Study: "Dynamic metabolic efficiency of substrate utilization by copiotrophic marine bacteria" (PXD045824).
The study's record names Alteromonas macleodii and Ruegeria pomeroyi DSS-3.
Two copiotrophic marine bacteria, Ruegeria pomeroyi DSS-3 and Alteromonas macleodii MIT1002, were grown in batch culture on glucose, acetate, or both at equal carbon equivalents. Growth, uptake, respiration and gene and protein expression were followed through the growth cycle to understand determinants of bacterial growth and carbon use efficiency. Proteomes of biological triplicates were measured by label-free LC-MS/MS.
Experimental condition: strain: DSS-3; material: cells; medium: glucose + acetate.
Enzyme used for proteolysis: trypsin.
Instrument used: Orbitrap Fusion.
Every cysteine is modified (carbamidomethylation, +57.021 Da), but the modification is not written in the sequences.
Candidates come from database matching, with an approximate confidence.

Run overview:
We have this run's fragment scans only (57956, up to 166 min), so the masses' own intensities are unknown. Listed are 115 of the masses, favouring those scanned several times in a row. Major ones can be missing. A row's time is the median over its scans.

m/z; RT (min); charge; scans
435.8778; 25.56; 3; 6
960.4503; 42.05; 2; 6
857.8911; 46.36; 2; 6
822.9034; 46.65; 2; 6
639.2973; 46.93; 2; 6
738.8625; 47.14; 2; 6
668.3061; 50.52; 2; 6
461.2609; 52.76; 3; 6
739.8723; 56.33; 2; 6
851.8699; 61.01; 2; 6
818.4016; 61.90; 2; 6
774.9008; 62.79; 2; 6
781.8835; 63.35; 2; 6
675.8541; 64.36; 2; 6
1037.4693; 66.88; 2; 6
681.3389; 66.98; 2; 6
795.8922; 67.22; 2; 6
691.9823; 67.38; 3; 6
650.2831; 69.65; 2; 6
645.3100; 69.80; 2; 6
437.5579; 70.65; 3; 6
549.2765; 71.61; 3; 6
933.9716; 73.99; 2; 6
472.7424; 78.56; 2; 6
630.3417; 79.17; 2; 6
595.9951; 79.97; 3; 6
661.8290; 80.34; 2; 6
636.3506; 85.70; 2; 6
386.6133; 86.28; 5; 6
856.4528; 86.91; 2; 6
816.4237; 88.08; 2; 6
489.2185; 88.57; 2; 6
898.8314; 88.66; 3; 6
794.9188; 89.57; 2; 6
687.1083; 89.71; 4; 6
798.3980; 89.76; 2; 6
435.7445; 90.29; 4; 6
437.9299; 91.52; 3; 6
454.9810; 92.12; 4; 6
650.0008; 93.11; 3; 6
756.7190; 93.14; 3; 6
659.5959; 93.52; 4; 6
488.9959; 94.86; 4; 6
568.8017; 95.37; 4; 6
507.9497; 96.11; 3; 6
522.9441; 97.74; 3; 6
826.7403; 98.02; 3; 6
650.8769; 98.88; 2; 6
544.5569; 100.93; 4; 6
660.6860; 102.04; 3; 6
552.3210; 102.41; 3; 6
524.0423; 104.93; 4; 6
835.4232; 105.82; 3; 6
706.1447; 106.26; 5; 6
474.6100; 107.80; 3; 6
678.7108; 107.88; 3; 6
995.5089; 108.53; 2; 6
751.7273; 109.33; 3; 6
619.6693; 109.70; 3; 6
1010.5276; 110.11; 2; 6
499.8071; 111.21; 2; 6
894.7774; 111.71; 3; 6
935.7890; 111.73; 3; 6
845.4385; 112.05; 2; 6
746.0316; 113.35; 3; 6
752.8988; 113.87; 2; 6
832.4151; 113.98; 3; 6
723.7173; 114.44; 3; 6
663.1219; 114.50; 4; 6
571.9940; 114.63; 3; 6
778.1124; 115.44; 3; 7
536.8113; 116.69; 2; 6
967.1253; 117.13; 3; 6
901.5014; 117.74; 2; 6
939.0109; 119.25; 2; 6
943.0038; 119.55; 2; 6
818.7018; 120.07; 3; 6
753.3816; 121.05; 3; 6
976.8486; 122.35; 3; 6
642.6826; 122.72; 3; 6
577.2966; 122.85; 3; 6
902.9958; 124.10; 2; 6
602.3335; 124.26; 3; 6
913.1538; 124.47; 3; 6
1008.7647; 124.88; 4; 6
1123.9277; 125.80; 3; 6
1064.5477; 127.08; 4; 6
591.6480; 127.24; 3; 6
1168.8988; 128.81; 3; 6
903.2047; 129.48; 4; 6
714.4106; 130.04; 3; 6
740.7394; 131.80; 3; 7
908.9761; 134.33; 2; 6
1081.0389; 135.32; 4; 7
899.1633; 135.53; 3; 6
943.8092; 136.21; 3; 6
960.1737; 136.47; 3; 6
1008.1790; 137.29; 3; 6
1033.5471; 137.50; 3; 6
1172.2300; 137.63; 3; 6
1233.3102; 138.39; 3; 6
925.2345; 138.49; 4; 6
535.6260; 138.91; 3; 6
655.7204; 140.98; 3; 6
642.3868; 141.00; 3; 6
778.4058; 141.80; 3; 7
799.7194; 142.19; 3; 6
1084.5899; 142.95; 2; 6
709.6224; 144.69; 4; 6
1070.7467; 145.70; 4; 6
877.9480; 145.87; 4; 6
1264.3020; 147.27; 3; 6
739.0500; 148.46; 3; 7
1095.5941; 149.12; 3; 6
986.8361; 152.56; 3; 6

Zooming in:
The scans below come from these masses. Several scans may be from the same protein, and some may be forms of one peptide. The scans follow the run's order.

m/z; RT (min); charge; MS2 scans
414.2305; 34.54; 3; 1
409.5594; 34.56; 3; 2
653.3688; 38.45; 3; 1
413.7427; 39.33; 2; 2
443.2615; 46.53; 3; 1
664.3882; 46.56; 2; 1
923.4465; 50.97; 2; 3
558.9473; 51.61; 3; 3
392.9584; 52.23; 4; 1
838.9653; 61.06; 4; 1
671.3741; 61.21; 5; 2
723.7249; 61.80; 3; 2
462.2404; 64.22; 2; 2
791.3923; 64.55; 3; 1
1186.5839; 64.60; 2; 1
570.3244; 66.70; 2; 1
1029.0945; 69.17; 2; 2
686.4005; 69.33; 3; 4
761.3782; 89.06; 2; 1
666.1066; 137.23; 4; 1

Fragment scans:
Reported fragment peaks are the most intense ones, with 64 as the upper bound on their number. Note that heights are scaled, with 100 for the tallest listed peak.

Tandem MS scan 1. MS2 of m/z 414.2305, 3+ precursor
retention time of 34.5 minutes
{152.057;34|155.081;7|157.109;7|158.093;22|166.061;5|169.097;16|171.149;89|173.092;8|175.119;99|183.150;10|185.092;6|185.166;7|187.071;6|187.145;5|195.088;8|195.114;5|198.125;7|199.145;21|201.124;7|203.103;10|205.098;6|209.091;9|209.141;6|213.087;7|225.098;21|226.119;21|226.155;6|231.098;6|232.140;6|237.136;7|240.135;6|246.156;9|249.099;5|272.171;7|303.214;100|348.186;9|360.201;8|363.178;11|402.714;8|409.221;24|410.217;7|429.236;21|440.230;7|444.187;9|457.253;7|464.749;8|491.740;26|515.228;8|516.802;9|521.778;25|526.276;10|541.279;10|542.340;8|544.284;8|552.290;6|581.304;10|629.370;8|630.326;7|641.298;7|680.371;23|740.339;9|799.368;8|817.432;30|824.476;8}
Ions assigned:
- 175.119: y1 +R
- 303.214: y2 +K
- 581.304: y4 +YD
- 680.371: y5 +V
- 817.432: y6 +H
- 409.221: y6^2
- 521.778: y8^2 +PQ
- 348.186: y8^3
- 199.145: b2 +VV
- 157.109: y1-H2O
- 158.093: y1-NH3
- 544.284: b5-NH3
- 171.149: a2
- 198.125: internal PQ-CO
- 209.141: internal HV-CO
- 226.119: internal PQ
- 237.136: internal HV
- 363.178: internal PQH
- 515.228: internal HVYD
- 740.339: internal PQHVYD
Possible sequences:
1. VVPQHVYDKR | confident, 99%
Source protein: Sporulation related protein (SPO2925, Q5LPC3)

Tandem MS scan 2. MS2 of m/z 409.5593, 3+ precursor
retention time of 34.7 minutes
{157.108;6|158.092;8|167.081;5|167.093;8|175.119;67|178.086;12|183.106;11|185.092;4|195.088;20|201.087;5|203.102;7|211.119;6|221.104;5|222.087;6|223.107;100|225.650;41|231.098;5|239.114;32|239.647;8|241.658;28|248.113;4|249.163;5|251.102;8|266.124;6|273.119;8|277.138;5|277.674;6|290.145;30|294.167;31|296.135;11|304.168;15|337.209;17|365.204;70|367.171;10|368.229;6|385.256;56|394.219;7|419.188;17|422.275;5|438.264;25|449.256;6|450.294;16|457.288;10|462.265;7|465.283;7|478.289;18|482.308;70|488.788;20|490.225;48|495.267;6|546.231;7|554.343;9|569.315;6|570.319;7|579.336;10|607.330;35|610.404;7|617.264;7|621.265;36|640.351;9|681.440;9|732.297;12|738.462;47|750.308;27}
Ions assigned:
- 175.119: y1 +R
- 385.256: y3 +PL
- 482.308: y4 +P
- 241.658: y4^2
- 610.404: y5 +K
- 681.440: y6 +A
- 738.462: y7 +G
- 438.264: y8^2 +H
- 488.788: y9^2 +T
- 570.319: y10^2 +Y
- 251.102: b2 +SY
- 546.231: b5 +THG
- 617.264: b6 +A
- 157.108: y1-H2O
- 158.092: y1-NH3
- 368.229: y3-NH3
- 465.283: y4-NH3
- 223.107: a2
- 167.093: internal HG-CO
- 195.088: internal HG
- 211.119: internal TH-CO
- 221.104: internal TH-H2O
- 239.114: internal TH
- 266.124: internal HGA
- 296.135: internal THG
- 367.171: internal THGA
- 394.219: internal HGAK
Possible sequences:
1. SYTHGAKPPLR | confident, 99%
Source protein: Sporulation related protein (SPO2925, Q5LPC3)
Likely co-fragmented peptide: RHAIEMAEDR, charge 3, m/z 409.87; its peaks: y2 290.145, b2 294.167, b3 365.204, y3 419.188, b4 478.289, y4 490.225, b5 607.330, y5 621.265, y6 750.308

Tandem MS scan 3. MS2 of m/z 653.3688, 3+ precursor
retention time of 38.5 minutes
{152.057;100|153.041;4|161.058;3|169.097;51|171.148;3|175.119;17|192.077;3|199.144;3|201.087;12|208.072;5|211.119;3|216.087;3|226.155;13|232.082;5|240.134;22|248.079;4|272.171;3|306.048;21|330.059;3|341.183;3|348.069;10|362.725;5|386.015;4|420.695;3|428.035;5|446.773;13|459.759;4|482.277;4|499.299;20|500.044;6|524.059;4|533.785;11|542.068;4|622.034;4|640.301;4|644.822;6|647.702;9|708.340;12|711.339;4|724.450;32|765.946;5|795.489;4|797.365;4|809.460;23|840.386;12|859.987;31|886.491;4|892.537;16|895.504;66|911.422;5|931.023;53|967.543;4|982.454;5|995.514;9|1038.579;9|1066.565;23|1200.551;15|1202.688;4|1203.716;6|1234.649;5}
Ions assigned:
- 175.119: y1 +R
- 499.299: y4 +PQV
- 724.450: y6 +PK
- 362.725: y6^2
- 795.489: y7 +A
- 892.537: y8 +P
- 446.773: y8^2
- 1202.688: y12
- 765.946: y15^2 +TAR
- 809.460: y16^2 +S
- 859.987: y17^2 +T
- 895.504: y18^2 +A
- 931.023: y19^2 +A
- 169.097: b2 +PA
- 240.134: b3 +A
- 341.183: b4 +T
- 995.514: b11
- 1066.565: b12 +A
- 533.785: b12^2
- 1234.649: b14 +PA
- 482.277: y4-NH3
- 886.491: y18-H2O^2
- 226.155: internal PK
Possible sequences:
1. PAATSTARPAAAPAPKPQVR | confident, 99%
Source protein: Sporulation related protein (SPO2925, Q5LPC3)

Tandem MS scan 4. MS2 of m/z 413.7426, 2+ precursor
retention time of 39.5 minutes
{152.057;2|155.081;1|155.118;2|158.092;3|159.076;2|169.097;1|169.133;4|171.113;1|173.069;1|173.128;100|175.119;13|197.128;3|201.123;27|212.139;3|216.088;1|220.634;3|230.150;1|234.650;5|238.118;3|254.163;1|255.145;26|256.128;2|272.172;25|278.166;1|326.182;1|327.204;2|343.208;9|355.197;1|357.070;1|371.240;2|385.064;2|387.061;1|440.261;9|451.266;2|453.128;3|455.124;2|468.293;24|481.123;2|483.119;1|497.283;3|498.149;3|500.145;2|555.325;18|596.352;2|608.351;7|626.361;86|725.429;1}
Ions assigned:
- 175.119: y1 +R
- 272.172: y2 +P
- 371.240: y3 +V
- 468.293: y4 +P
- 234.650: y4^2
- 278.166: y5^2 +S
- 626.361: y6 +A
- 725.429: y7 +V
- 201.123: b2 +TV
- 158.092: y1-NH3
- 254.163: y2-H2O
- 255.145: y2-NH3
- 451.266: y4-NH3
- 608.351: y6-H2O
- 173.128: a2
- 159.076: internal AS
- 169.133: internal PV-CO
- 171.113: internal VA
- 197.128: internal PV
- 238.118: internal ASP-H2O
- 256.128: internal ASP
- 355.197: internal VASP
Possible sequences:
1. TVASPVPR | confident, 99%
Source protein: Sporulation related protein (SPO2925, Q5LPC3)

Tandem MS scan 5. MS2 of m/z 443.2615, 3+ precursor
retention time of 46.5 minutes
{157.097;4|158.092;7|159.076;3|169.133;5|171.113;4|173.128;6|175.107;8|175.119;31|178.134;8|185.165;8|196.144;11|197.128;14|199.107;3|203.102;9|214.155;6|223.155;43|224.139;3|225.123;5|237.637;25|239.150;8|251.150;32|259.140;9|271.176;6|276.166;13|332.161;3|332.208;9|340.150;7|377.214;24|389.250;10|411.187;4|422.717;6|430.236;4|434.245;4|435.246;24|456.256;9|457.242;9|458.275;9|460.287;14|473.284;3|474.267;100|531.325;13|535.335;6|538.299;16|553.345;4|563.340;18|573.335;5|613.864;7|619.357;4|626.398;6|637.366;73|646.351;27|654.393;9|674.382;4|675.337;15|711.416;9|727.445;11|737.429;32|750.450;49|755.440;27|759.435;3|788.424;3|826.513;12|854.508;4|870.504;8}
Ions assigned:
- 175.119: y1 +R
- 276.166: y2 +T
- 377.214: y3 +T
- 474.267: y4 +P
- 237.637: y4^2
- 573.335: y5 +V
- 674.382: y6 +T
- 870.504: y8 +PV
- 563.340: y10^2 +VR
- 613.864: y11^2 +T
- 203.102: b2 +TT
- 458.275: b4 +VR
- 654.393: b6 +PV
- 755.440: b7 +T
- 854.508: b8 +V
- 158.092: y1-NH3
- 259.140: y2-NH3
- 456.256: y4-H2O
- 457.242: y4-NH3
- 538.299: b5-NH3
- 637.366: b6-NH3
- 737.429: b7-H2O
- 175.107: a2
- 626.398: a6
- 727.445: a7
- 826.513: a8
- 169.133: internal PV-CO
- 171.113: internal PT-CO
- 197.128: internal PV
- 199.107: internal PT
Possible sequences:
1. TTVRPVTVPTTR | confident, 99%
Source protein: Sporulation related protein (SPO2925, Q5LPC3)

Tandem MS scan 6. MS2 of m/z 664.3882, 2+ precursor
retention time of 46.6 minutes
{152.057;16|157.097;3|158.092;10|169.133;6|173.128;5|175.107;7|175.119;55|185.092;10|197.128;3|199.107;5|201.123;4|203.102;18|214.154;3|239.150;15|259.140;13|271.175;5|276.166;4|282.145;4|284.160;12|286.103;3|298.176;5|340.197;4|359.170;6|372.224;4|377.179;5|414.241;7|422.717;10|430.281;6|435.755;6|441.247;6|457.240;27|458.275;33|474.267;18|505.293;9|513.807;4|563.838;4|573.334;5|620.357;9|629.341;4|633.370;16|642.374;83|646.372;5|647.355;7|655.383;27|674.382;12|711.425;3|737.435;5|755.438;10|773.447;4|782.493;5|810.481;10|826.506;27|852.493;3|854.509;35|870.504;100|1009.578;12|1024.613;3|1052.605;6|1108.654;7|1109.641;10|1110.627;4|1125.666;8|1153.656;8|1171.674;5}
Same neutral mass as scan 5, in a different charge state and at about the same time. Recurring here: scan 5's b7, b8, y1, y2, y4, y5, y6 and y8.
Ions assigned:
- 175.119: y1 +R
- 276.166: y2 +T
- 474.267: y4 +PT
- 573.334: y5 +V
- 674.382: y6 +T
- 773.447: y7 +V
- 870.504: y8 +P
- 435.755: y8^2
- 513.807: y9^2 +R
- 1125.666: y10 +V
- 203.102: b2 +TT
- 458.275: b4 +VR
- 755.438: b7 +PVT
- 854.509: b8 +V
- 1052.605: b10 +PT
- 1153.656: b11 +T
- 158.092: y1-NH3
- 259.140: y2-NH3
- 457.240: y4-NH3
- 852.493: y8-H2O
- 1009.578: y9-NH3
- 505.293: y9-NH3^2
- 1108.654: y10-NH3
- 185.092: b2-H2O
- 284.160: b3-H2O
- 441.247: b4-NH3
- 737.435: b7-H2O
- 175.107: a2
- 1024.613: a10
- 655.383: precursor-H2O^2
- 169.133: internal PV-CO
- 173.128: internal TV-CO
- 197.128: internal PV
- 199.107: internal PT
- 201.123: internal TV
- 298.176: internal PVT
Possible sequences:
1. TTVRPVTVPTTR | confident, 99%
Source protein: Sporulation related protein (SPO2925, Q5LPC3)

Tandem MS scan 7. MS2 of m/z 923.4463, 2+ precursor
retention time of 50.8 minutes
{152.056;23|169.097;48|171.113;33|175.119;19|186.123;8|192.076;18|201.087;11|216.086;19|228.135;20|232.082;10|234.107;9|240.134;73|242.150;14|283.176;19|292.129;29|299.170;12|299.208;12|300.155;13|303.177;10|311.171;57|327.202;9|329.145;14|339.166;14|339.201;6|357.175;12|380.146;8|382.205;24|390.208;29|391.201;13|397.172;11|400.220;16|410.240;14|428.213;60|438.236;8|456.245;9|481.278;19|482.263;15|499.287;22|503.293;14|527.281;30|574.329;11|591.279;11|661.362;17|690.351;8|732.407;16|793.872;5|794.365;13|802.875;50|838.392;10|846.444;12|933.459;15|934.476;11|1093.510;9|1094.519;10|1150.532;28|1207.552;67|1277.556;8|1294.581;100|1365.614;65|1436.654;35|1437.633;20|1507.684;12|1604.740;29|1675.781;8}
Ions assigned:
- 175.119: y1 +R
- 303.177: y2 +Q
- 390.208: y3 +S
- 503.293: y4 +L
- 574.329: y5 +A
- 661.362: y6 +S
- 732.407: y7 +A
- 846.444: y8 +N
- 1093.510: y10 +CS
- 1150.532: y11 +G
- 1207.552: y12 +G
- 1294.581: y13 +S
- 1365.614: y14 +A
- 1436.654: y15 +A
- 1507.684: y16 +A
- 1604.740: y17 +P
- 802.875: y17^2
- 1675.781: y18 +A
- 838.392: y18^2
- 171.113: b2 +AV
- 242.150: b3 +A
- 339.201: b4 +P
- 410.240: b5 +A
- 481.278: b6 +A
- 1277.556: y13-NH3
- 793.872: y17-H2O^2
- 794.365: y17-NH3^2
- 169.097: internal AP
- 240.134: internal APA
- 311.171: internal APAA
- 400.220: internal ALSQ
- 1094.519: y10 13C
Possible sequences:
1. AVAPAAASGGCSNASALSQR | confident, 99%
Source protein: Sporulation related protein (SPO2925, Q5LPC3)

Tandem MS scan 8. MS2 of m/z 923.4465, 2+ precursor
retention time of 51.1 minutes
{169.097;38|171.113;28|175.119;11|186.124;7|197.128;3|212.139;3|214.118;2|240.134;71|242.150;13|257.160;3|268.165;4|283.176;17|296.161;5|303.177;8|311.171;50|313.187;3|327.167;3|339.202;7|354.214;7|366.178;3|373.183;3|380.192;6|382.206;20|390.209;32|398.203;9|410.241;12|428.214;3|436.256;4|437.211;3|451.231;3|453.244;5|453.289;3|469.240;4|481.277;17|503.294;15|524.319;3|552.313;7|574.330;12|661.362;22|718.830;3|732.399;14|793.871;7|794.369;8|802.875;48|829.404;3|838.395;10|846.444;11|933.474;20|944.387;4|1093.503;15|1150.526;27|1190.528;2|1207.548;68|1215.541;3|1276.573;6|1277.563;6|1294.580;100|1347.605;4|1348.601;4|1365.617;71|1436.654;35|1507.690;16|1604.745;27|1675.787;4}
The same precursor as scan 7 and at about the same time. Shared peaks include scan 7's y13, y14, y15, y16, y17, y17^2, y18 and y18^2.
Ions assigned:
- 175.119: y1 +R
- 303.177: y2 +Q
- 390.209: y3 +S
- 503.294: y4 +L
- 574.330: y5 +A
- 661.362: y6 +S
- 732.399: y7 +A
- 846.444: y8 +N
- 933.474: y9 +S
- 1093.503: y10 +C
- 1150.526: y11 +G
- 1207.548: y12 +G
- 1294.580: y13 +S
- 1365.617: y14 +A
- 1436.654: y15 +A
- 718.830: y15^2
- 1507.690: y16 +A
- 1604.745: y17 +P
- 802.875: y17^2
- 1675.787: y18 +A
- 838.395: y18^2
- 171.113: b2 +AV
- 242.150: b3 +A
- 339.202: b4 +P
- 410.241: b5 +A
- 481.277: b6 +A
- 552.313: b7 +A
- 373.183: y3-NH3
- 1190.528: y12-NH3
- 1276.573: y13-H2O
- 1277.563: y13-NH3
- 1347.605: y14-H2O
- 1348.601: y14-NH3
- 793.871: y17-H2O^2
- 794.369: y17-NH3^2
- 524.319: a7
- 169.097: internal AP
- 214.118: internal AAA
- 240.134: internal APA
- 268.165: internal VAP
- 311.171: internal APAA
- 398.203: internal PAAAS
Possible sequences:
1. AVAPAAASGGCSNASALSQR | confident, 99%
Source protein: Sporulation related protein (SPO2925, Q5LPC3)

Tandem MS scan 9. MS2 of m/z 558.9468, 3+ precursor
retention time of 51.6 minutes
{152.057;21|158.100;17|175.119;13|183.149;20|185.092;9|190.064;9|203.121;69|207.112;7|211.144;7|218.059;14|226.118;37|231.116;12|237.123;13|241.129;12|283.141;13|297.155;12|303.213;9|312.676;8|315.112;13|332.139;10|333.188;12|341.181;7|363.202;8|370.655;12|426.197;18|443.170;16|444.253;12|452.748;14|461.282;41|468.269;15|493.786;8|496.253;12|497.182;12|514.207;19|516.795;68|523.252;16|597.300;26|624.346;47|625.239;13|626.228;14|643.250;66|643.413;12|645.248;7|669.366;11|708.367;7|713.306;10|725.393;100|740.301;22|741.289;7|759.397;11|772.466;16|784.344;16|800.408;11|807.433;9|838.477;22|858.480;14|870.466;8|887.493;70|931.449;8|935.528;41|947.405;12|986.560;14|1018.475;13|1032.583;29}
Ions assigned:
- 303.213: y2 +RK
- 461.282: y4 +GT
- 624.346: y5 +Y
- 312.676: y5^2
- 725.393: y6 +T
- 363.202: y6^2
- 838.477: y7 +I
- 935.528: y8 +P
- 468.269: y8^2
- 1032.583: y9 +P
- 516.795: y9^2
- 218.059: b2 +CG
- 315.112: b3 +P
- 443.170: b4 +Q
- 514.207: b5 +A
- 643.250: b6 +E
- 740.301: b7 +P
- 444.253: y4-NH3
- 708.367: y6-NH3
- 497.182: b5-NH3
- 625.239: b6-H2O
- 626.228: b6-NH3
- 190.064: a2
- 183.149: internal PI-CO
- 211.144: internal PI
- 226.118: internal PQ
- 283.141: internal GPQ
- 297.155: internal PQA
- 426.197: internal PQAE
- 523.252: internal PQAEP
Possible sequences:
1. CGPQAEPPITYGTRK | confident, 99%
Source protein: Sporulation related protein (SPO2925, Q5LPC3)

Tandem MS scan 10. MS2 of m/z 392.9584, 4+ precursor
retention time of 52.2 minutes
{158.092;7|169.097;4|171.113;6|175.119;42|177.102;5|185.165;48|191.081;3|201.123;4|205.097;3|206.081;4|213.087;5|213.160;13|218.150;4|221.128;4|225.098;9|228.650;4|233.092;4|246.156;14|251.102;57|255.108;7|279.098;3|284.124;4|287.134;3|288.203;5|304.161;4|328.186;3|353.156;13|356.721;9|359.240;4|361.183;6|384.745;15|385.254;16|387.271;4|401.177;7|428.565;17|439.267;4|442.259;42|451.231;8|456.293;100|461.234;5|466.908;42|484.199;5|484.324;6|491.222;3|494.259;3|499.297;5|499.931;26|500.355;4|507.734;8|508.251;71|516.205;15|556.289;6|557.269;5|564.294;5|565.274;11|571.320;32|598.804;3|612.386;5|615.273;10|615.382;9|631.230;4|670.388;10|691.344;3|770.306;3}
Ions assigned:
- 175.119: y1 +R
- 288.203: y2 +L
- 385.254: y3 +P
- 499.297: y4 +N
- 612.386: y5 +L
- 384.745: y6^2 +R
- 442.259: y7^2 +D
- 564.294: y9^2 +ED
- 428.565: y10^3 +R
- 466.908: y11^3 +D
- 499.931: y12^3 +V
- 171.113: b2 +AV
- 158.092: y1-NH3
- 691.344: y11-NH3^2
- 401.177: internal DRE
- 516.205: internal DRED
Possible sequences:
1. AVDREDDRLNPLR | confident, 99%
Source protein: Sporulation related protein (SPO2925, Q5LPC3)
Likely co-fragmented peptide: APDIIVR, charge 2, m/z 392.24; its peaks: b2 169.097, b3 284.124, y3 387.271, y4 500.355, y5 615.382

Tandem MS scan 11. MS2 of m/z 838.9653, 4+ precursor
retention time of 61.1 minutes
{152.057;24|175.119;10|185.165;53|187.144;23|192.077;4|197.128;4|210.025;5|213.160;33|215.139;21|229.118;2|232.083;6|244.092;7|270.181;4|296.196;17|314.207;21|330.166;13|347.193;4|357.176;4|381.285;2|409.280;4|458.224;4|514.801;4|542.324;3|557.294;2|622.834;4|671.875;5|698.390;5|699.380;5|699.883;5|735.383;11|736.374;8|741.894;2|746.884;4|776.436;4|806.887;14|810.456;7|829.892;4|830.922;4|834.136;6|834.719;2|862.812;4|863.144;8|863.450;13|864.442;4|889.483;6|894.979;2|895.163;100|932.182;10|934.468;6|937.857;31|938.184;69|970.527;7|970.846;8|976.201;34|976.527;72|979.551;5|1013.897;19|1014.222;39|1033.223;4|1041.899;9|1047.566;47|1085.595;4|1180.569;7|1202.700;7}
Ions assigned:
- 175.119: y1 +R
- 1202.700: y12
- 979.551: y20^2
- 776.436: y24^3
- 862.812: y27^3 +SAT
- 895.163: y28^3 +P
- 937.857: y29^3 +Q
- 976.201: y30^3 +D
- 1013.897: y31^3 +L
- 1047.566: y32^3 +T
- 213.160: b2 +VI
- 314.207: b3 +T
- 542.324: b5 +LD
- 698.390: b14^2
- 296.196: b3-H2O
- 409.280: b4-H2O
- 185.165: a2
- 834.719: precursor-NH3^4
- 187.144: internal IT-CO
- 197.128: internal IT-H2O
- 215.139: internal IT
- 229.118: internal LD
- 244.092: internal DQ
- 330.166: internal TLD
- 357.176: internal LDQ
- 458.224: internal TLDQ
- 863.144: y27^3 13C
- 938.184: y29^3 13C
- 976.527: y30^3 13C
Possible sequences:
1. VITLDQPSATAAARPAATSTARPAAAPAPKPQVR | probable, 90%
Source protein: Sporulation related protein (SPO2925, Q5LPC3)

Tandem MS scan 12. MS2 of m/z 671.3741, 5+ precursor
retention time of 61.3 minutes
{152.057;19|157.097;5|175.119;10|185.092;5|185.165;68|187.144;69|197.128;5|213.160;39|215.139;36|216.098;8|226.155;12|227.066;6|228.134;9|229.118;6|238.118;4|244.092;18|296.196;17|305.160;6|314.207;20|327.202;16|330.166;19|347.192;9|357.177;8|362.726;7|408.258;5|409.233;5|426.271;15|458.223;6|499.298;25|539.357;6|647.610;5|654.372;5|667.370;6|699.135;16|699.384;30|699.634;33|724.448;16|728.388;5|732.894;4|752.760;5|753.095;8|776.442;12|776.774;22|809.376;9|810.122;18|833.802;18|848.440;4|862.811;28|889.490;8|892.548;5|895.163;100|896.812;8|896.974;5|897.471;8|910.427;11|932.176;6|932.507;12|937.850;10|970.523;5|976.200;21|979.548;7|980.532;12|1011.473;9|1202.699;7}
Same neutral mass as scan 11, at another charge and at about the same time. Shared peaks include scan 11's y1, y12, y20^2, y24^3, y27^3, y28^3, y29^3 and y30^3.
Ions assigned:
- 175.119: y1 +R
- 499.298: y4 +PQV
- 724.448: y6 +PK
- 362.726: y6^2
- 1202.699: y12
- 979.548: y20^2
- 752.760: y23^3 +AAR
- 776.442: y24^3 +A
- 810.122: y25^3 +T
- 833.802: y26^3 +A
- 862.811: y27^3 +S
- 895.163: y28^3 +P
- 937.850: y29^3 +Q
- 976.200: y30^3 +D
- 213.160: b2 +VI
- 314.207: b3 +T
- 296.196: b3-H2O
- 185.165: a2
- 157.097: internal PS-CO
- 185.092: internal PS
- 187.144: internal IT-CO
- 197.128: internal IT-H2O
- 215.139: internal IT
- 216.098: internal DQ-CO
- 226.155: internal PK
- 228.134: internal QV
- 229.118: internal LD
- 244.092: internal DQ
- 330.166: internal TLD
- 357.177: internal LDQ
- 458.223: internal TLDQ
- 753.095: y23^3 13C
- 776.774: y24^3 13C
Possible sequences:
1. VITLDQPSATAAARPAATSTARPAAAPAPKPQVR | probable, 90%
Source protein: Sporulation related protein (SPO2925, Q5LPC3)

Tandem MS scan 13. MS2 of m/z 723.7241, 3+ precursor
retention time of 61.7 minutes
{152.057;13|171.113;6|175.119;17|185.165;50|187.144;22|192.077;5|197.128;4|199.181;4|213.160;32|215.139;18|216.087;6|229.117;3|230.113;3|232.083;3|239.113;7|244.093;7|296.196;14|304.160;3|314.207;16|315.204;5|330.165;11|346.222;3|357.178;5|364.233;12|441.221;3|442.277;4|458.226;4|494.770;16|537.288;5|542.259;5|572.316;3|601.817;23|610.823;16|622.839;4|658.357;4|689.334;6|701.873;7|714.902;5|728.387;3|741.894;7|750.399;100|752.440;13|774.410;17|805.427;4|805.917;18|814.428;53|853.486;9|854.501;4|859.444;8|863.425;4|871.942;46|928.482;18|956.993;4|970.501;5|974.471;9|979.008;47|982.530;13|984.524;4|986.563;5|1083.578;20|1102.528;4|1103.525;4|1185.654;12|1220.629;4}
Relative to scan 11, the neutral mass is about 1183.68 Da lighter. The peaks in common include scan 11's b2, b3 and y1.
Ions assigned:
- 175.119: y1 +R
- 774.410: y8
- 572.316: y12^2
- 622.839: y13^2 +T
- 658.357: y14^2 +A
- 701.873: y15^2 +S
- 750.399: y16^2 +P
- 814.428: y17^2 +Q
- 871.942: y18^2 +D
- 928.482: y19^2 +L
- 979.008: y20^2 +T
- 213.160: b2 +VI
- 314.207: b3 +T
- 984.524: y10-NH3
- 805.427: y17-H2O^2
- 805.917: y17-NH3^2
- 863.425: y18-NH3^2
- 970.501: y20-NH3^2
- 296.196: b3-H2O
- 185.165: a2
- 187.144: internal IT-CO
- 197.128: internal IT-H2O
- 215.139: internal IT
- 229.117: internal LD
- 244.093: internal DQ
- 330.165: internal TLD
- 357.178: internal LDQ
- 458.226: internal TLDQ
Possible sequences:
1. VITLDQPSATAAARPAATSTAR | confident, 99%
Source protein: Sporulation related protein (SPO2925, Q5LPC3)

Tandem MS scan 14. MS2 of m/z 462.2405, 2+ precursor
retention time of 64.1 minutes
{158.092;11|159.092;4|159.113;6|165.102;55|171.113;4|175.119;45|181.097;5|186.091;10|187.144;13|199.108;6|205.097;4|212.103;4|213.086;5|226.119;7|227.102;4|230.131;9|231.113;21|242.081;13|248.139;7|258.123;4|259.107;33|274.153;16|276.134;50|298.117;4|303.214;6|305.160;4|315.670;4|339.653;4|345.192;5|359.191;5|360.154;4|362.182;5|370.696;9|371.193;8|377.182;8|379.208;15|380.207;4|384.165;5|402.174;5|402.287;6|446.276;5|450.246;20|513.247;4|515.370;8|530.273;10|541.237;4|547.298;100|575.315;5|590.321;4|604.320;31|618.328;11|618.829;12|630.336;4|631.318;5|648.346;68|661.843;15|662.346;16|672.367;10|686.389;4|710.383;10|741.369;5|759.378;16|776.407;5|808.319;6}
Ions assigned:
- 175.119: y1 +R
- 379.208: y3 +GF
- 450.246: y4 +A
- 547.298: y5 +P
- 274.153: y5^2
- 648.346: y6 +T
- 776.407: y7 +Q
- 276.134: b2 +FQ
- 377.182: b3 +T
- 158.092: y1-NH3
- 305.160: y2-NH3
- 362.182: y3-NH3
- 530.273: y5-NH3
- 630.336: y6-H2O
- 631.318: y6-NH3
- 315.670: y6-H2O^2
- 759.378: y7-NH3
- 258.123: b2-H2O
- 259.107: b2-NH3
- 360.154: b3-NH3
- 248.139: a2
- 171.113: internal TP-CO
- 181.097: internal TP-H2O
- 199.108: internal TP
- 205.097: internal GF
- 226.119: internal PAG
Possible sequences:
1. FQTPAGFR | confident, 99%
Source protein: Sporulation related protein (SPO2925, Q5LPC3)

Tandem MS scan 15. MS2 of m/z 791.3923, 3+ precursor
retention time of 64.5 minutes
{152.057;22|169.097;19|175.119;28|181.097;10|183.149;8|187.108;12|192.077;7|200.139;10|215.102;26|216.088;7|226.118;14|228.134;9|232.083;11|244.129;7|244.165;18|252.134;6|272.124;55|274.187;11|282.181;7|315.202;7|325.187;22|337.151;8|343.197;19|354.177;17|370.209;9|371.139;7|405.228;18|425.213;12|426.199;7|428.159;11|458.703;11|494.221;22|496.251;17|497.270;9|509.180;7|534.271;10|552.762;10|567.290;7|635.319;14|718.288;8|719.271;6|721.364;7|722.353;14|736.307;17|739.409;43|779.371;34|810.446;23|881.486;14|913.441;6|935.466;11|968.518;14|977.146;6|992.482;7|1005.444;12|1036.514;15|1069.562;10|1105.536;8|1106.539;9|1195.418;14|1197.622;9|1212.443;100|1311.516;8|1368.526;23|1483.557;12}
Ions assigned:
- 244.165: y2 +PK
- 315.202: y3 +A
- 739.409: y7
- 370.209: y7^2
- 810.446: y8 +A
- 881.486: y9 +A
- 968.518: y10 +S
- 1069.562: y11 +T
- 1197.622: y13 +GA
- 228.134: b2 +QV
- 736.307: b6
- 1005.444: b9 +PTA
- 497.270: y5-NH3
- 371.139: b3-NH3
- 428.159: b4-NH3
- 200.139: a2
- 343.197: internal TAVA
- 354.177: internal PQQ
- 425.213: internal APQQ
- 496.251: internal PQQAA
- 509.180: internal CGYQ
Possible sequences:
1. QVCGYQPTAVAGATSAAPQQAAPK | probable, 90%
Source protein: Sporulation related protein (SPO2925, Q5LPC3)

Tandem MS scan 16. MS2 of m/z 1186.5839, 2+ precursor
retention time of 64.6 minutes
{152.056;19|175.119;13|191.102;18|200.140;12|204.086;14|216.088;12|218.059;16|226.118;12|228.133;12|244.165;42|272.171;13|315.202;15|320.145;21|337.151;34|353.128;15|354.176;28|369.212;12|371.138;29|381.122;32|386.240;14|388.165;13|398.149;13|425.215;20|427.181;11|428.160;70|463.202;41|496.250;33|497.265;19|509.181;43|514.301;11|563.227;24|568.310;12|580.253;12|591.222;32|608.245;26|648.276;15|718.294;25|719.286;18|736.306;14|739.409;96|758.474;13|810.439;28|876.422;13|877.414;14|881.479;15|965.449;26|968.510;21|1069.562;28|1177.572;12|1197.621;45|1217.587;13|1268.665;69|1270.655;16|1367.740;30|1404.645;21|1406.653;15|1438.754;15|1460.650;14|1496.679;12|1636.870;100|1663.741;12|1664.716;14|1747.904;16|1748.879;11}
Same neutral mass as scan 15, at another charge and at about the same time. Shared peaks include scan 15's y2, y3, y7, y8, y9, y10, y11 and y13.
Ions assigned:
- 244.165: y2 +PK
- 315.202: y3 +A
- 386.240: y4 +A
- 514.301: y5 +Q
- 739.409: y7 +PQ
- 810.439: y8 +A
- 881.479: y9 +A
- 968.510: y10 +S
- 1069.562: y11 +T
- 1197.621: y13 +GA
- 1268.665: y14 +A
- 1367.740: y15 +V
- 1438.754: y16 +A
- 1636.870: y18 +PT
- 228.133: b2 +QV
- 388.165: b3 +C
- 608.245: b5 +GY
- 736.306: b6 +Q
- 1404.645: b14
- 369.212: y4-NH3
- 497.265: y5-NH3
- 1747.904: y19-NH3
- 371.138: b3-NH3
- 427.181: b4-H2O
- 428.160: b4-NH3
- 591.222: b5-NH3
- 718.294: b6-H2O
- 719.286: b6-NH3
- 200.140: a2
- 580.253: a5
- 1177.572: precursor-H2O^2
- 218.059: internal CG
- 226.118: internal QP
- 354.176: internal PQQ
- 381.122: internal CGY
- 425.215: internal APQQ
- 496.250: internal PQQAA
- 509.181: internal CGYQ
Possible sequences:
1. QVCGYQPTAVAGATSAAPQQAAPK | confident, 99%
Source protein: Sporulation related protein (SPO2925, Q5LPC3)

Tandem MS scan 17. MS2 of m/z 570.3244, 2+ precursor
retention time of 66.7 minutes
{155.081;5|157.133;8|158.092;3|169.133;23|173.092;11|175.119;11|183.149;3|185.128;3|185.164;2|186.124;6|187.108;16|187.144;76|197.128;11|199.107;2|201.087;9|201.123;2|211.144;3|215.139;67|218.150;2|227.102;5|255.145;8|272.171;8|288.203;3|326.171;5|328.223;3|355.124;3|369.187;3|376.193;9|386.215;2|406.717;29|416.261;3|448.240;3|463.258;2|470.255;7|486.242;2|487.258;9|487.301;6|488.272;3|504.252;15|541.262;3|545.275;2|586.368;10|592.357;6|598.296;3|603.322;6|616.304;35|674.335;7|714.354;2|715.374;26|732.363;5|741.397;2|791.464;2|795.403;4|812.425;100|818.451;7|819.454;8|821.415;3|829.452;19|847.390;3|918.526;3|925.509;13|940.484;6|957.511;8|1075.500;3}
Ions assigned:
- 175.119: y1 +R
- 272.171: y2 +P
- 386.215: y3 +N
- 487.258: y4 +T
- 616.304: y5 +E
- 715.374: y6 +V
- 812.425: y7 +P
- 406.717: y7^2
- 925.509: y8 +L
- 463.258: y8^2
- 215.139: b2 +TL
- 328.223: b3 +L
- 158.092: y1-NH3
- 255.145: y2-NH3
- 369.187: y3-NH3
- 598.296: y5-H2O
- 795.403: y7-NH3
- 197.128: b2-H2O
- 187.144: a2
- 183.149: internal LP-CO
- 211.144: internal LP
- 326.171: internal PVE
- 541.262: internal PVETN
Possible sequences:
1. TLLPVETNPR | confident, 99%
Source protein: Sporulation related protein (SPO2925, Q5LPC3)
Likely co-fragmented peptide: AEIGKMDLDEVQSNR, charge 3, m/z 568.95; its peaks: b2 201.087, y3 376.193, y4 504.252, y5 603.322, y6 732.363, y7 847.390, y9 1075.500

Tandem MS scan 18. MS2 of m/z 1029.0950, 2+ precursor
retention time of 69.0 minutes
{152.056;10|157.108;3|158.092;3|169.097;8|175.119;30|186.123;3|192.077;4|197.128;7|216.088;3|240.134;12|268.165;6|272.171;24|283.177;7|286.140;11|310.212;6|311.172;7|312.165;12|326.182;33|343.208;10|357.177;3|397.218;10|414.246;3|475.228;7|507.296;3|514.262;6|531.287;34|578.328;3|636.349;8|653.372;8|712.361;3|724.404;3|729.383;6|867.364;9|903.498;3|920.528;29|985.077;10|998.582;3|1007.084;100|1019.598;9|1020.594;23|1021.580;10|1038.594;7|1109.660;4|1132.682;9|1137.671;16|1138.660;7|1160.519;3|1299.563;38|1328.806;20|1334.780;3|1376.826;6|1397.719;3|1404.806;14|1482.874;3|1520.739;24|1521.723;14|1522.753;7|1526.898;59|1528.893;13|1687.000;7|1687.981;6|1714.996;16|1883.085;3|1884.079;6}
Ions assigned:
- 175.119: y1 +R
- 343.208: y3 +PA
- 414.246: y4 +A
- 653.372: y7 +PAA
- 724.404: y8 +A
- 920.528: y10 +PV
- 1019.598: y11 +V
- 1132.682: y12 +I
- 1328.806: y14 +PV
- 1526.898: y16 +PT
- 531.287: b5
- 729.383: b7 +PT
- 1038.594: b10 +PVI
- 1137.671: b11 +V
- 1404.806: b14 +PVA
- 1714.996: b18
- 1883.085: b20 +PA
- 157.108: y1-H2O
- 158.092: y1-NH3
- 326.182: y3-NH3
- 397.218: y4-NH3
- 636.349: y7-NH3
- 903.498: y10-NH3
- 286.140: b3-H2O
- 357.177: b4-H2O
- 514.262: b5-NH3
- 712.361: b7-NH3
- 1021.580: b10-NH3
- 1109.660: a11
- 1376.826: a14
- 1020.594: precursor-NH3^2
- 169.097: internal AP
- 197.128: internal PV
- 240.134: internal APA
- 268.165: internal PVA
- 310.212: internal PVI
- 311.172: internal APAA
- 507.296: internal PVAPAA
- 1884.079: b20 13C
Possible sequences:
1. TTTARPTPVIVPVAPAAAPAR | confident, 99%
Source protein: Sporulation related protein (SPO2925, Q5LPC3)

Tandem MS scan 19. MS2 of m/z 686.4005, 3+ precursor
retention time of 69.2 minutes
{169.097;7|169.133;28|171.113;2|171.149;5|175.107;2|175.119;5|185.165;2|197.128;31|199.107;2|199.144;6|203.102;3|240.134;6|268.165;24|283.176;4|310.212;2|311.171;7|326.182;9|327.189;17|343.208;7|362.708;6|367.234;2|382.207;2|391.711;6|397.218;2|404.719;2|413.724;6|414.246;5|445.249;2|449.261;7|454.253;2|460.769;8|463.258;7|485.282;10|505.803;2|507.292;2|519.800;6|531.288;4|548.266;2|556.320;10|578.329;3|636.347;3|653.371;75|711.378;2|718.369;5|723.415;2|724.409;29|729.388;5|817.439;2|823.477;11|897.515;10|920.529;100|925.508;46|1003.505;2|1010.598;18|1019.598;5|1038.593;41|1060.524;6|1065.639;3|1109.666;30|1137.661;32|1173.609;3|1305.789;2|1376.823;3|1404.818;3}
Same neutral mass as scan 18, at another charge and at about the same time. The peaks in common include scan 18's b14, y1, y3, y4, y7, y8, y10 and y11.
Ions assigned:
- 175.119: y1 +R
- 343.208: y3 +PA
- 414.246: y4 +A
- 485.282: y5 +A
- 556.320: y6 +A
- 653.371: y7 +P
- 327.189: y7^2
- 724.409: y8 +A
- 362.708: y8^2
- 823.477: y9 +V
- 920.529: y10 +P
- 460.769: y10^2
- 1019.598: y11 +V
- 203.102: b2 +TT
- 531.288: b5 +TAR
- 729.388: b7 +PT
- 413.724: b8^2 +P
- 925.508: b9 +V
- 463.258: b9^2
- 1038.593: b10 +I
- 519.800: b10^2
- 1137.661: b11 +V
- 1404.818: b14 +PVA
- 326.182: y3-NH3
- 397.218: y4-NH3
- 636.347: y7-NH3
- 711.378: b7-H2O
- 404.719: b8-H2O^2
- 454.253: b9-H2O^2
- 897.515: b19-H2O^2
- 175.107: a2
- 1010.598: a10
- 1109.666: a11
- 1376.823: a14
- 169.097: internal AP
- 169.133: internal PV-CO
- 171.113: internal VA
- 197.128: internal PV
- 199.107: internal PT
- 240.134: internal APA
- 268.165: internal PVA
- 310.212: internal PVI
- 311.171: internal APAA
- 367.234: internal VPVA
- 507.292: internal PVAPAA
Possible sequences:
1. TTTARPTPVIVPVAPAAAPAR | confident, 99%
Source protein: Sporulation related protein (SPO2925, Q5LPC3)

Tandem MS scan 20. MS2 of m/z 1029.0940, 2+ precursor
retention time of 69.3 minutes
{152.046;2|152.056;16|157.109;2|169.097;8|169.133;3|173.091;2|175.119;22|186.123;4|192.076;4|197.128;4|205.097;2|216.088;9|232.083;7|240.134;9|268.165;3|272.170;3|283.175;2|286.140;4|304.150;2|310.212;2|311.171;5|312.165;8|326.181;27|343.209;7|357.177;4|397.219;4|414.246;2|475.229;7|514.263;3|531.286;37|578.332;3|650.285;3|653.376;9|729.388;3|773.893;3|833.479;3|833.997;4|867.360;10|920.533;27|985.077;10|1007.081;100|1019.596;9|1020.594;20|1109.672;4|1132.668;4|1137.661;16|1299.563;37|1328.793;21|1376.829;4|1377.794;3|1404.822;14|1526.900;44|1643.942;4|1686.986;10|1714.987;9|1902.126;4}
The same precursor as scan 18 and at about the same time. Shared peaks include scan 18's y3, y4, y7, y10, y11, y12, y14 and y16.
Ions assigned:
- 175.119: y1 +R
- 343.209: y3 +PA
- 414.246: y4 +A
- 653.376: y7 +PAA
- 920.533: y10 +PVA
- 1019.596: y11 +V
- 1132.668: y12 +I
- 1328.793: y14 +PV
- 1526.900: y16 +PT
- 304.150: b3 +TTT
- 531.286: b5 +AR
- 729.388: b7 +PT
- 1137.661: b11
- 1404.822: b14 +PVA
- 1643.942: b17 +PAA
- 1714.987: b18 +A
- 157.109: y1-H2O
- 326.181: y3-NH3
- 397.219: y4-NH3
- 286.140: b3-H2O
- 357.177: b4-H2O
- 514.263: b5-NH3
- 1109.672: a11
- 1376.829: a14
- 1686.986: a18
- 1020.594: precursor-NH3^2
- 169.097: internal AP
- 169.133: internal PV-CO
- 173.091: internal TA
- 197.128: internal PV
- 240.134: internal APA
- 268.165: internal PVA
- 310.212: internal PVI
- 311.171: internal APAA
Possible sequences:
1. TTTARPTPVIVPVAPAAAPAR | confident, 99%
Source protein: Sporulation related protein (SPO2925, Q5LPC3)

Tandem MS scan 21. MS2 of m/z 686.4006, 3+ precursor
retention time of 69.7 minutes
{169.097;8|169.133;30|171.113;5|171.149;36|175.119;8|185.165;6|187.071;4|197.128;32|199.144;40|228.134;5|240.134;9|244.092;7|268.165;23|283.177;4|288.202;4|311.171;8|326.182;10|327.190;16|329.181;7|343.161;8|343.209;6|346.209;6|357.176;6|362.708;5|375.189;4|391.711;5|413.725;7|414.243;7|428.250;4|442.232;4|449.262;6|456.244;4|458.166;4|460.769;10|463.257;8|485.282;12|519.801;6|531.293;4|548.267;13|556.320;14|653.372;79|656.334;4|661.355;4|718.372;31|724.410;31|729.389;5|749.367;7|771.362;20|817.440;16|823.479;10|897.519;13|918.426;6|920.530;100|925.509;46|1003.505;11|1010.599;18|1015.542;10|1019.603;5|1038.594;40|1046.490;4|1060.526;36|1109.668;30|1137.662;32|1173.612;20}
Same precursor as scan 19. Recurring here: that scan's y7, y7^2, y8, y8^2, y9, y10, y10^2 and y11.
Ions assigned:
- 175.119: y1 +R
- 343.209: y3 +PA
- 414.243: y4 +A
- 485.282: y5 +A
- 556.320: y6 +A
- 653.372: y7 +P
- 327.190: y7^2
- 724.410: y8 +A
- 362.708: y8^2
- 823.479: y9 +V
- 920.530: y10 +P
- 460.769: y10^2
- 1019.603: y11 +V
- 375.189: b4
- 531.293: b5 +R
- 729.389: b7 +PT
- 413.725: b8^2 +P
- 925.509: b9 +V
- 463.257: b9^2
- 1038.594: b10 +I
- 519.801: b10^2
- 1137.662: b11 +V
- 326.182: y3-NH3
- 357.176: b4-H2O
- 897.519: b19-H2O^2
- 1010.599: a10
- 1109.668: a11
- 169.097: internal AP
- 169.133: internal PV-CO
- 171.113: internal VA
- 197.128: internal PV
- 240.134: internal APA
- 268.165: internal PVA
- 311.171: internal APAA
Possible sequences:
1. TTTARPTPVIVPVAPAAAPAR | confident, 99%
Source protein: Sporulation related protein (SPO2925, Q5LPC3)

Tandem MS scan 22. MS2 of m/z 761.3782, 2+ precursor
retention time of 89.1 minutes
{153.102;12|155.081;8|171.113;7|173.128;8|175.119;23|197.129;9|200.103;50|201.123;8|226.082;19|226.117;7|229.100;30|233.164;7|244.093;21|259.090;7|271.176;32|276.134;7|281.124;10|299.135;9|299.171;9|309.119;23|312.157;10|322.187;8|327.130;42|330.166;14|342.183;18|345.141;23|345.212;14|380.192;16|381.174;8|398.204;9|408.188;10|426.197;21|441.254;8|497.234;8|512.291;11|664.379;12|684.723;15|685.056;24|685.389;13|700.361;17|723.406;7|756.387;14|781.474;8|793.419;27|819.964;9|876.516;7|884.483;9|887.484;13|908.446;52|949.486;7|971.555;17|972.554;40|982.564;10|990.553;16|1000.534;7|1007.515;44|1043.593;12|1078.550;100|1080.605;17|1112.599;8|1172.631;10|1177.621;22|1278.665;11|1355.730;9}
Ions assigned:
- 175.119: y1 +R
- 322.187: y2 +F
- 664.379: y5 +QTL
- 793.419: y6 +E
- 908.446: y7 +D
- 1007.515: y8 +V
- 1078.550: y9 +A
- 1177.621: y10 +V
- 1278.665: y11 +T
- 244.093: b2 +EN
- 345.141: b3 +T
- 226.082: b2-H2O
- 327.130: b3-H2O
- 426.197: b4-H2O
- 497.234: b5-H2O
- 171.113: internal VA
- 173.128: internal TV-CO
- 201.123: internal TV
Possible sequences:
1. ENTVAVDEQTLFR | confident, 99%
Source protein: Transmembrane protein (SPO0374, Q5LXF2)

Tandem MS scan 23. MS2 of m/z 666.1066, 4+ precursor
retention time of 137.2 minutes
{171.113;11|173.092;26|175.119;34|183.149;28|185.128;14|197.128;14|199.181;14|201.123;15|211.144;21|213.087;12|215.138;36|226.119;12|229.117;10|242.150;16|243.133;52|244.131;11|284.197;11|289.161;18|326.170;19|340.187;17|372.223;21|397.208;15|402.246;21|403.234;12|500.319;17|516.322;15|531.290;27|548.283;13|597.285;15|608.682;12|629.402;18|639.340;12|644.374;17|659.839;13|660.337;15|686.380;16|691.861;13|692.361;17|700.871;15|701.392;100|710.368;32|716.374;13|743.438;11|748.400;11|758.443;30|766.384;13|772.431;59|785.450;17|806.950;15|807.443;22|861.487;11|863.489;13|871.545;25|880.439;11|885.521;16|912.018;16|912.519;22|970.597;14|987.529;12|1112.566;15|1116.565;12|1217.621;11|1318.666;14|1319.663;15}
Ions assigned: nothing assigned
Possible sequences: unassigned
Part of the spectrum fits: TALEDASSVAGLLITTEAMVADKPQK, charge 4, m/z 665.60; its peaks: b2 173.092, y3 372.223, y4 500.319, y6 686.380, y7 785.450, y9 987.529, y10 1116.565, y11 1217.621, y12 1318.666

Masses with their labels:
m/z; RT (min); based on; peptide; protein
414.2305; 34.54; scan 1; VVPQHVYDKR; Sporulation related protein (Q5LPC3)
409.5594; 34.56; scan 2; SYTHGAKPPLR; Sporulation related protein (Q5LPC3)
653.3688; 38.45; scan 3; PAATSTARPAAAPAPKPQVR; Sporulation related protein (Q5LPC3)
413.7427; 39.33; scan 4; TVASPVPR; Sporulation related protein (Q5LPC3)
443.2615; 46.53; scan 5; TTVRPVTVPTTR; Sporulation related protein (Q5LPC3)
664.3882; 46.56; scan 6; TTVRPVTVPTTR; Sporulation related protein (Q5LPC3)
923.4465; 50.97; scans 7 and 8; AVAPAAASGGCSNASALSQR; Sporulation related protein (Q5LPC3)
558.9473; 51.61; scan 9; CGPQAEPPITYGTRK; Sporulation related protein (Q5LPC3)
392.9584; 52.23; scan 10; AVDREDDRLNPLR; Sporulation related protein (Q5LPC3)
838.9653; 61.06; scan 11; VITLDQPSATAAARPAATSTARPAAAPAPKPQVR; Sporulation related protein (Q5LPC3)
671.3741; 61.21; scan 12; VITLDQPSATAAARPAATSTARPAAAPAPKPQVR; Sporulation related protein (Q5LPC3)
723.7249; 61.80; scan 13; VITLDQPSATAAARPAATSTAR; Sporulation related protein (Q5LPC3)
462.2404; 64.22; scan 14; FQTPAGFR; Sporulation related protein (Q5LPC3)
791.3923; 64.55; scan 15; QVCGYQPTAVAGATSAAPQQAAPK; Sporulation related protein (Q5LPC3)
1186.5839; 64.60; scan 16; QVCGYQPTAVAGATSAAPQQAAPK; Sporulation related protein (Q5LPC3)
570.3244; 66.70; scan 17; TLLPVETNPR; Sporulation related protein (Q5LPC3)
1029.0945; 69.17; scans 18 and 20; TTTARPTPVIVPVAPAAAPAR; Sporulation related protein (Q5LPC3)
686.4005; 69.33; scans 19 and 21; TTTARPTPVIVPVAPAAAPAR; Sporulation related protein (Q5LPC3)
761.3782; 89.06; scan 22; ENTVAVDEQTLFR; Transmembrane protein (Q5LXF2)
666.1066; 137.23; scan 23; unassigned; -

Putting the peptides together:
- Scans 1, 2, 3, 4, 5, 6, 7, 8, 9, 10, 11, 12, 13, 14, 15, 16, 17, 18, 19, 20 and 21: 14 peptides of Sporulation related protein (SPO2925, Q5LPC3). These scans cover residues 74-139, 148-180, 185-204, 213-227, 246-255, 294-314, 336-345 and 355-365 of its 386 residues.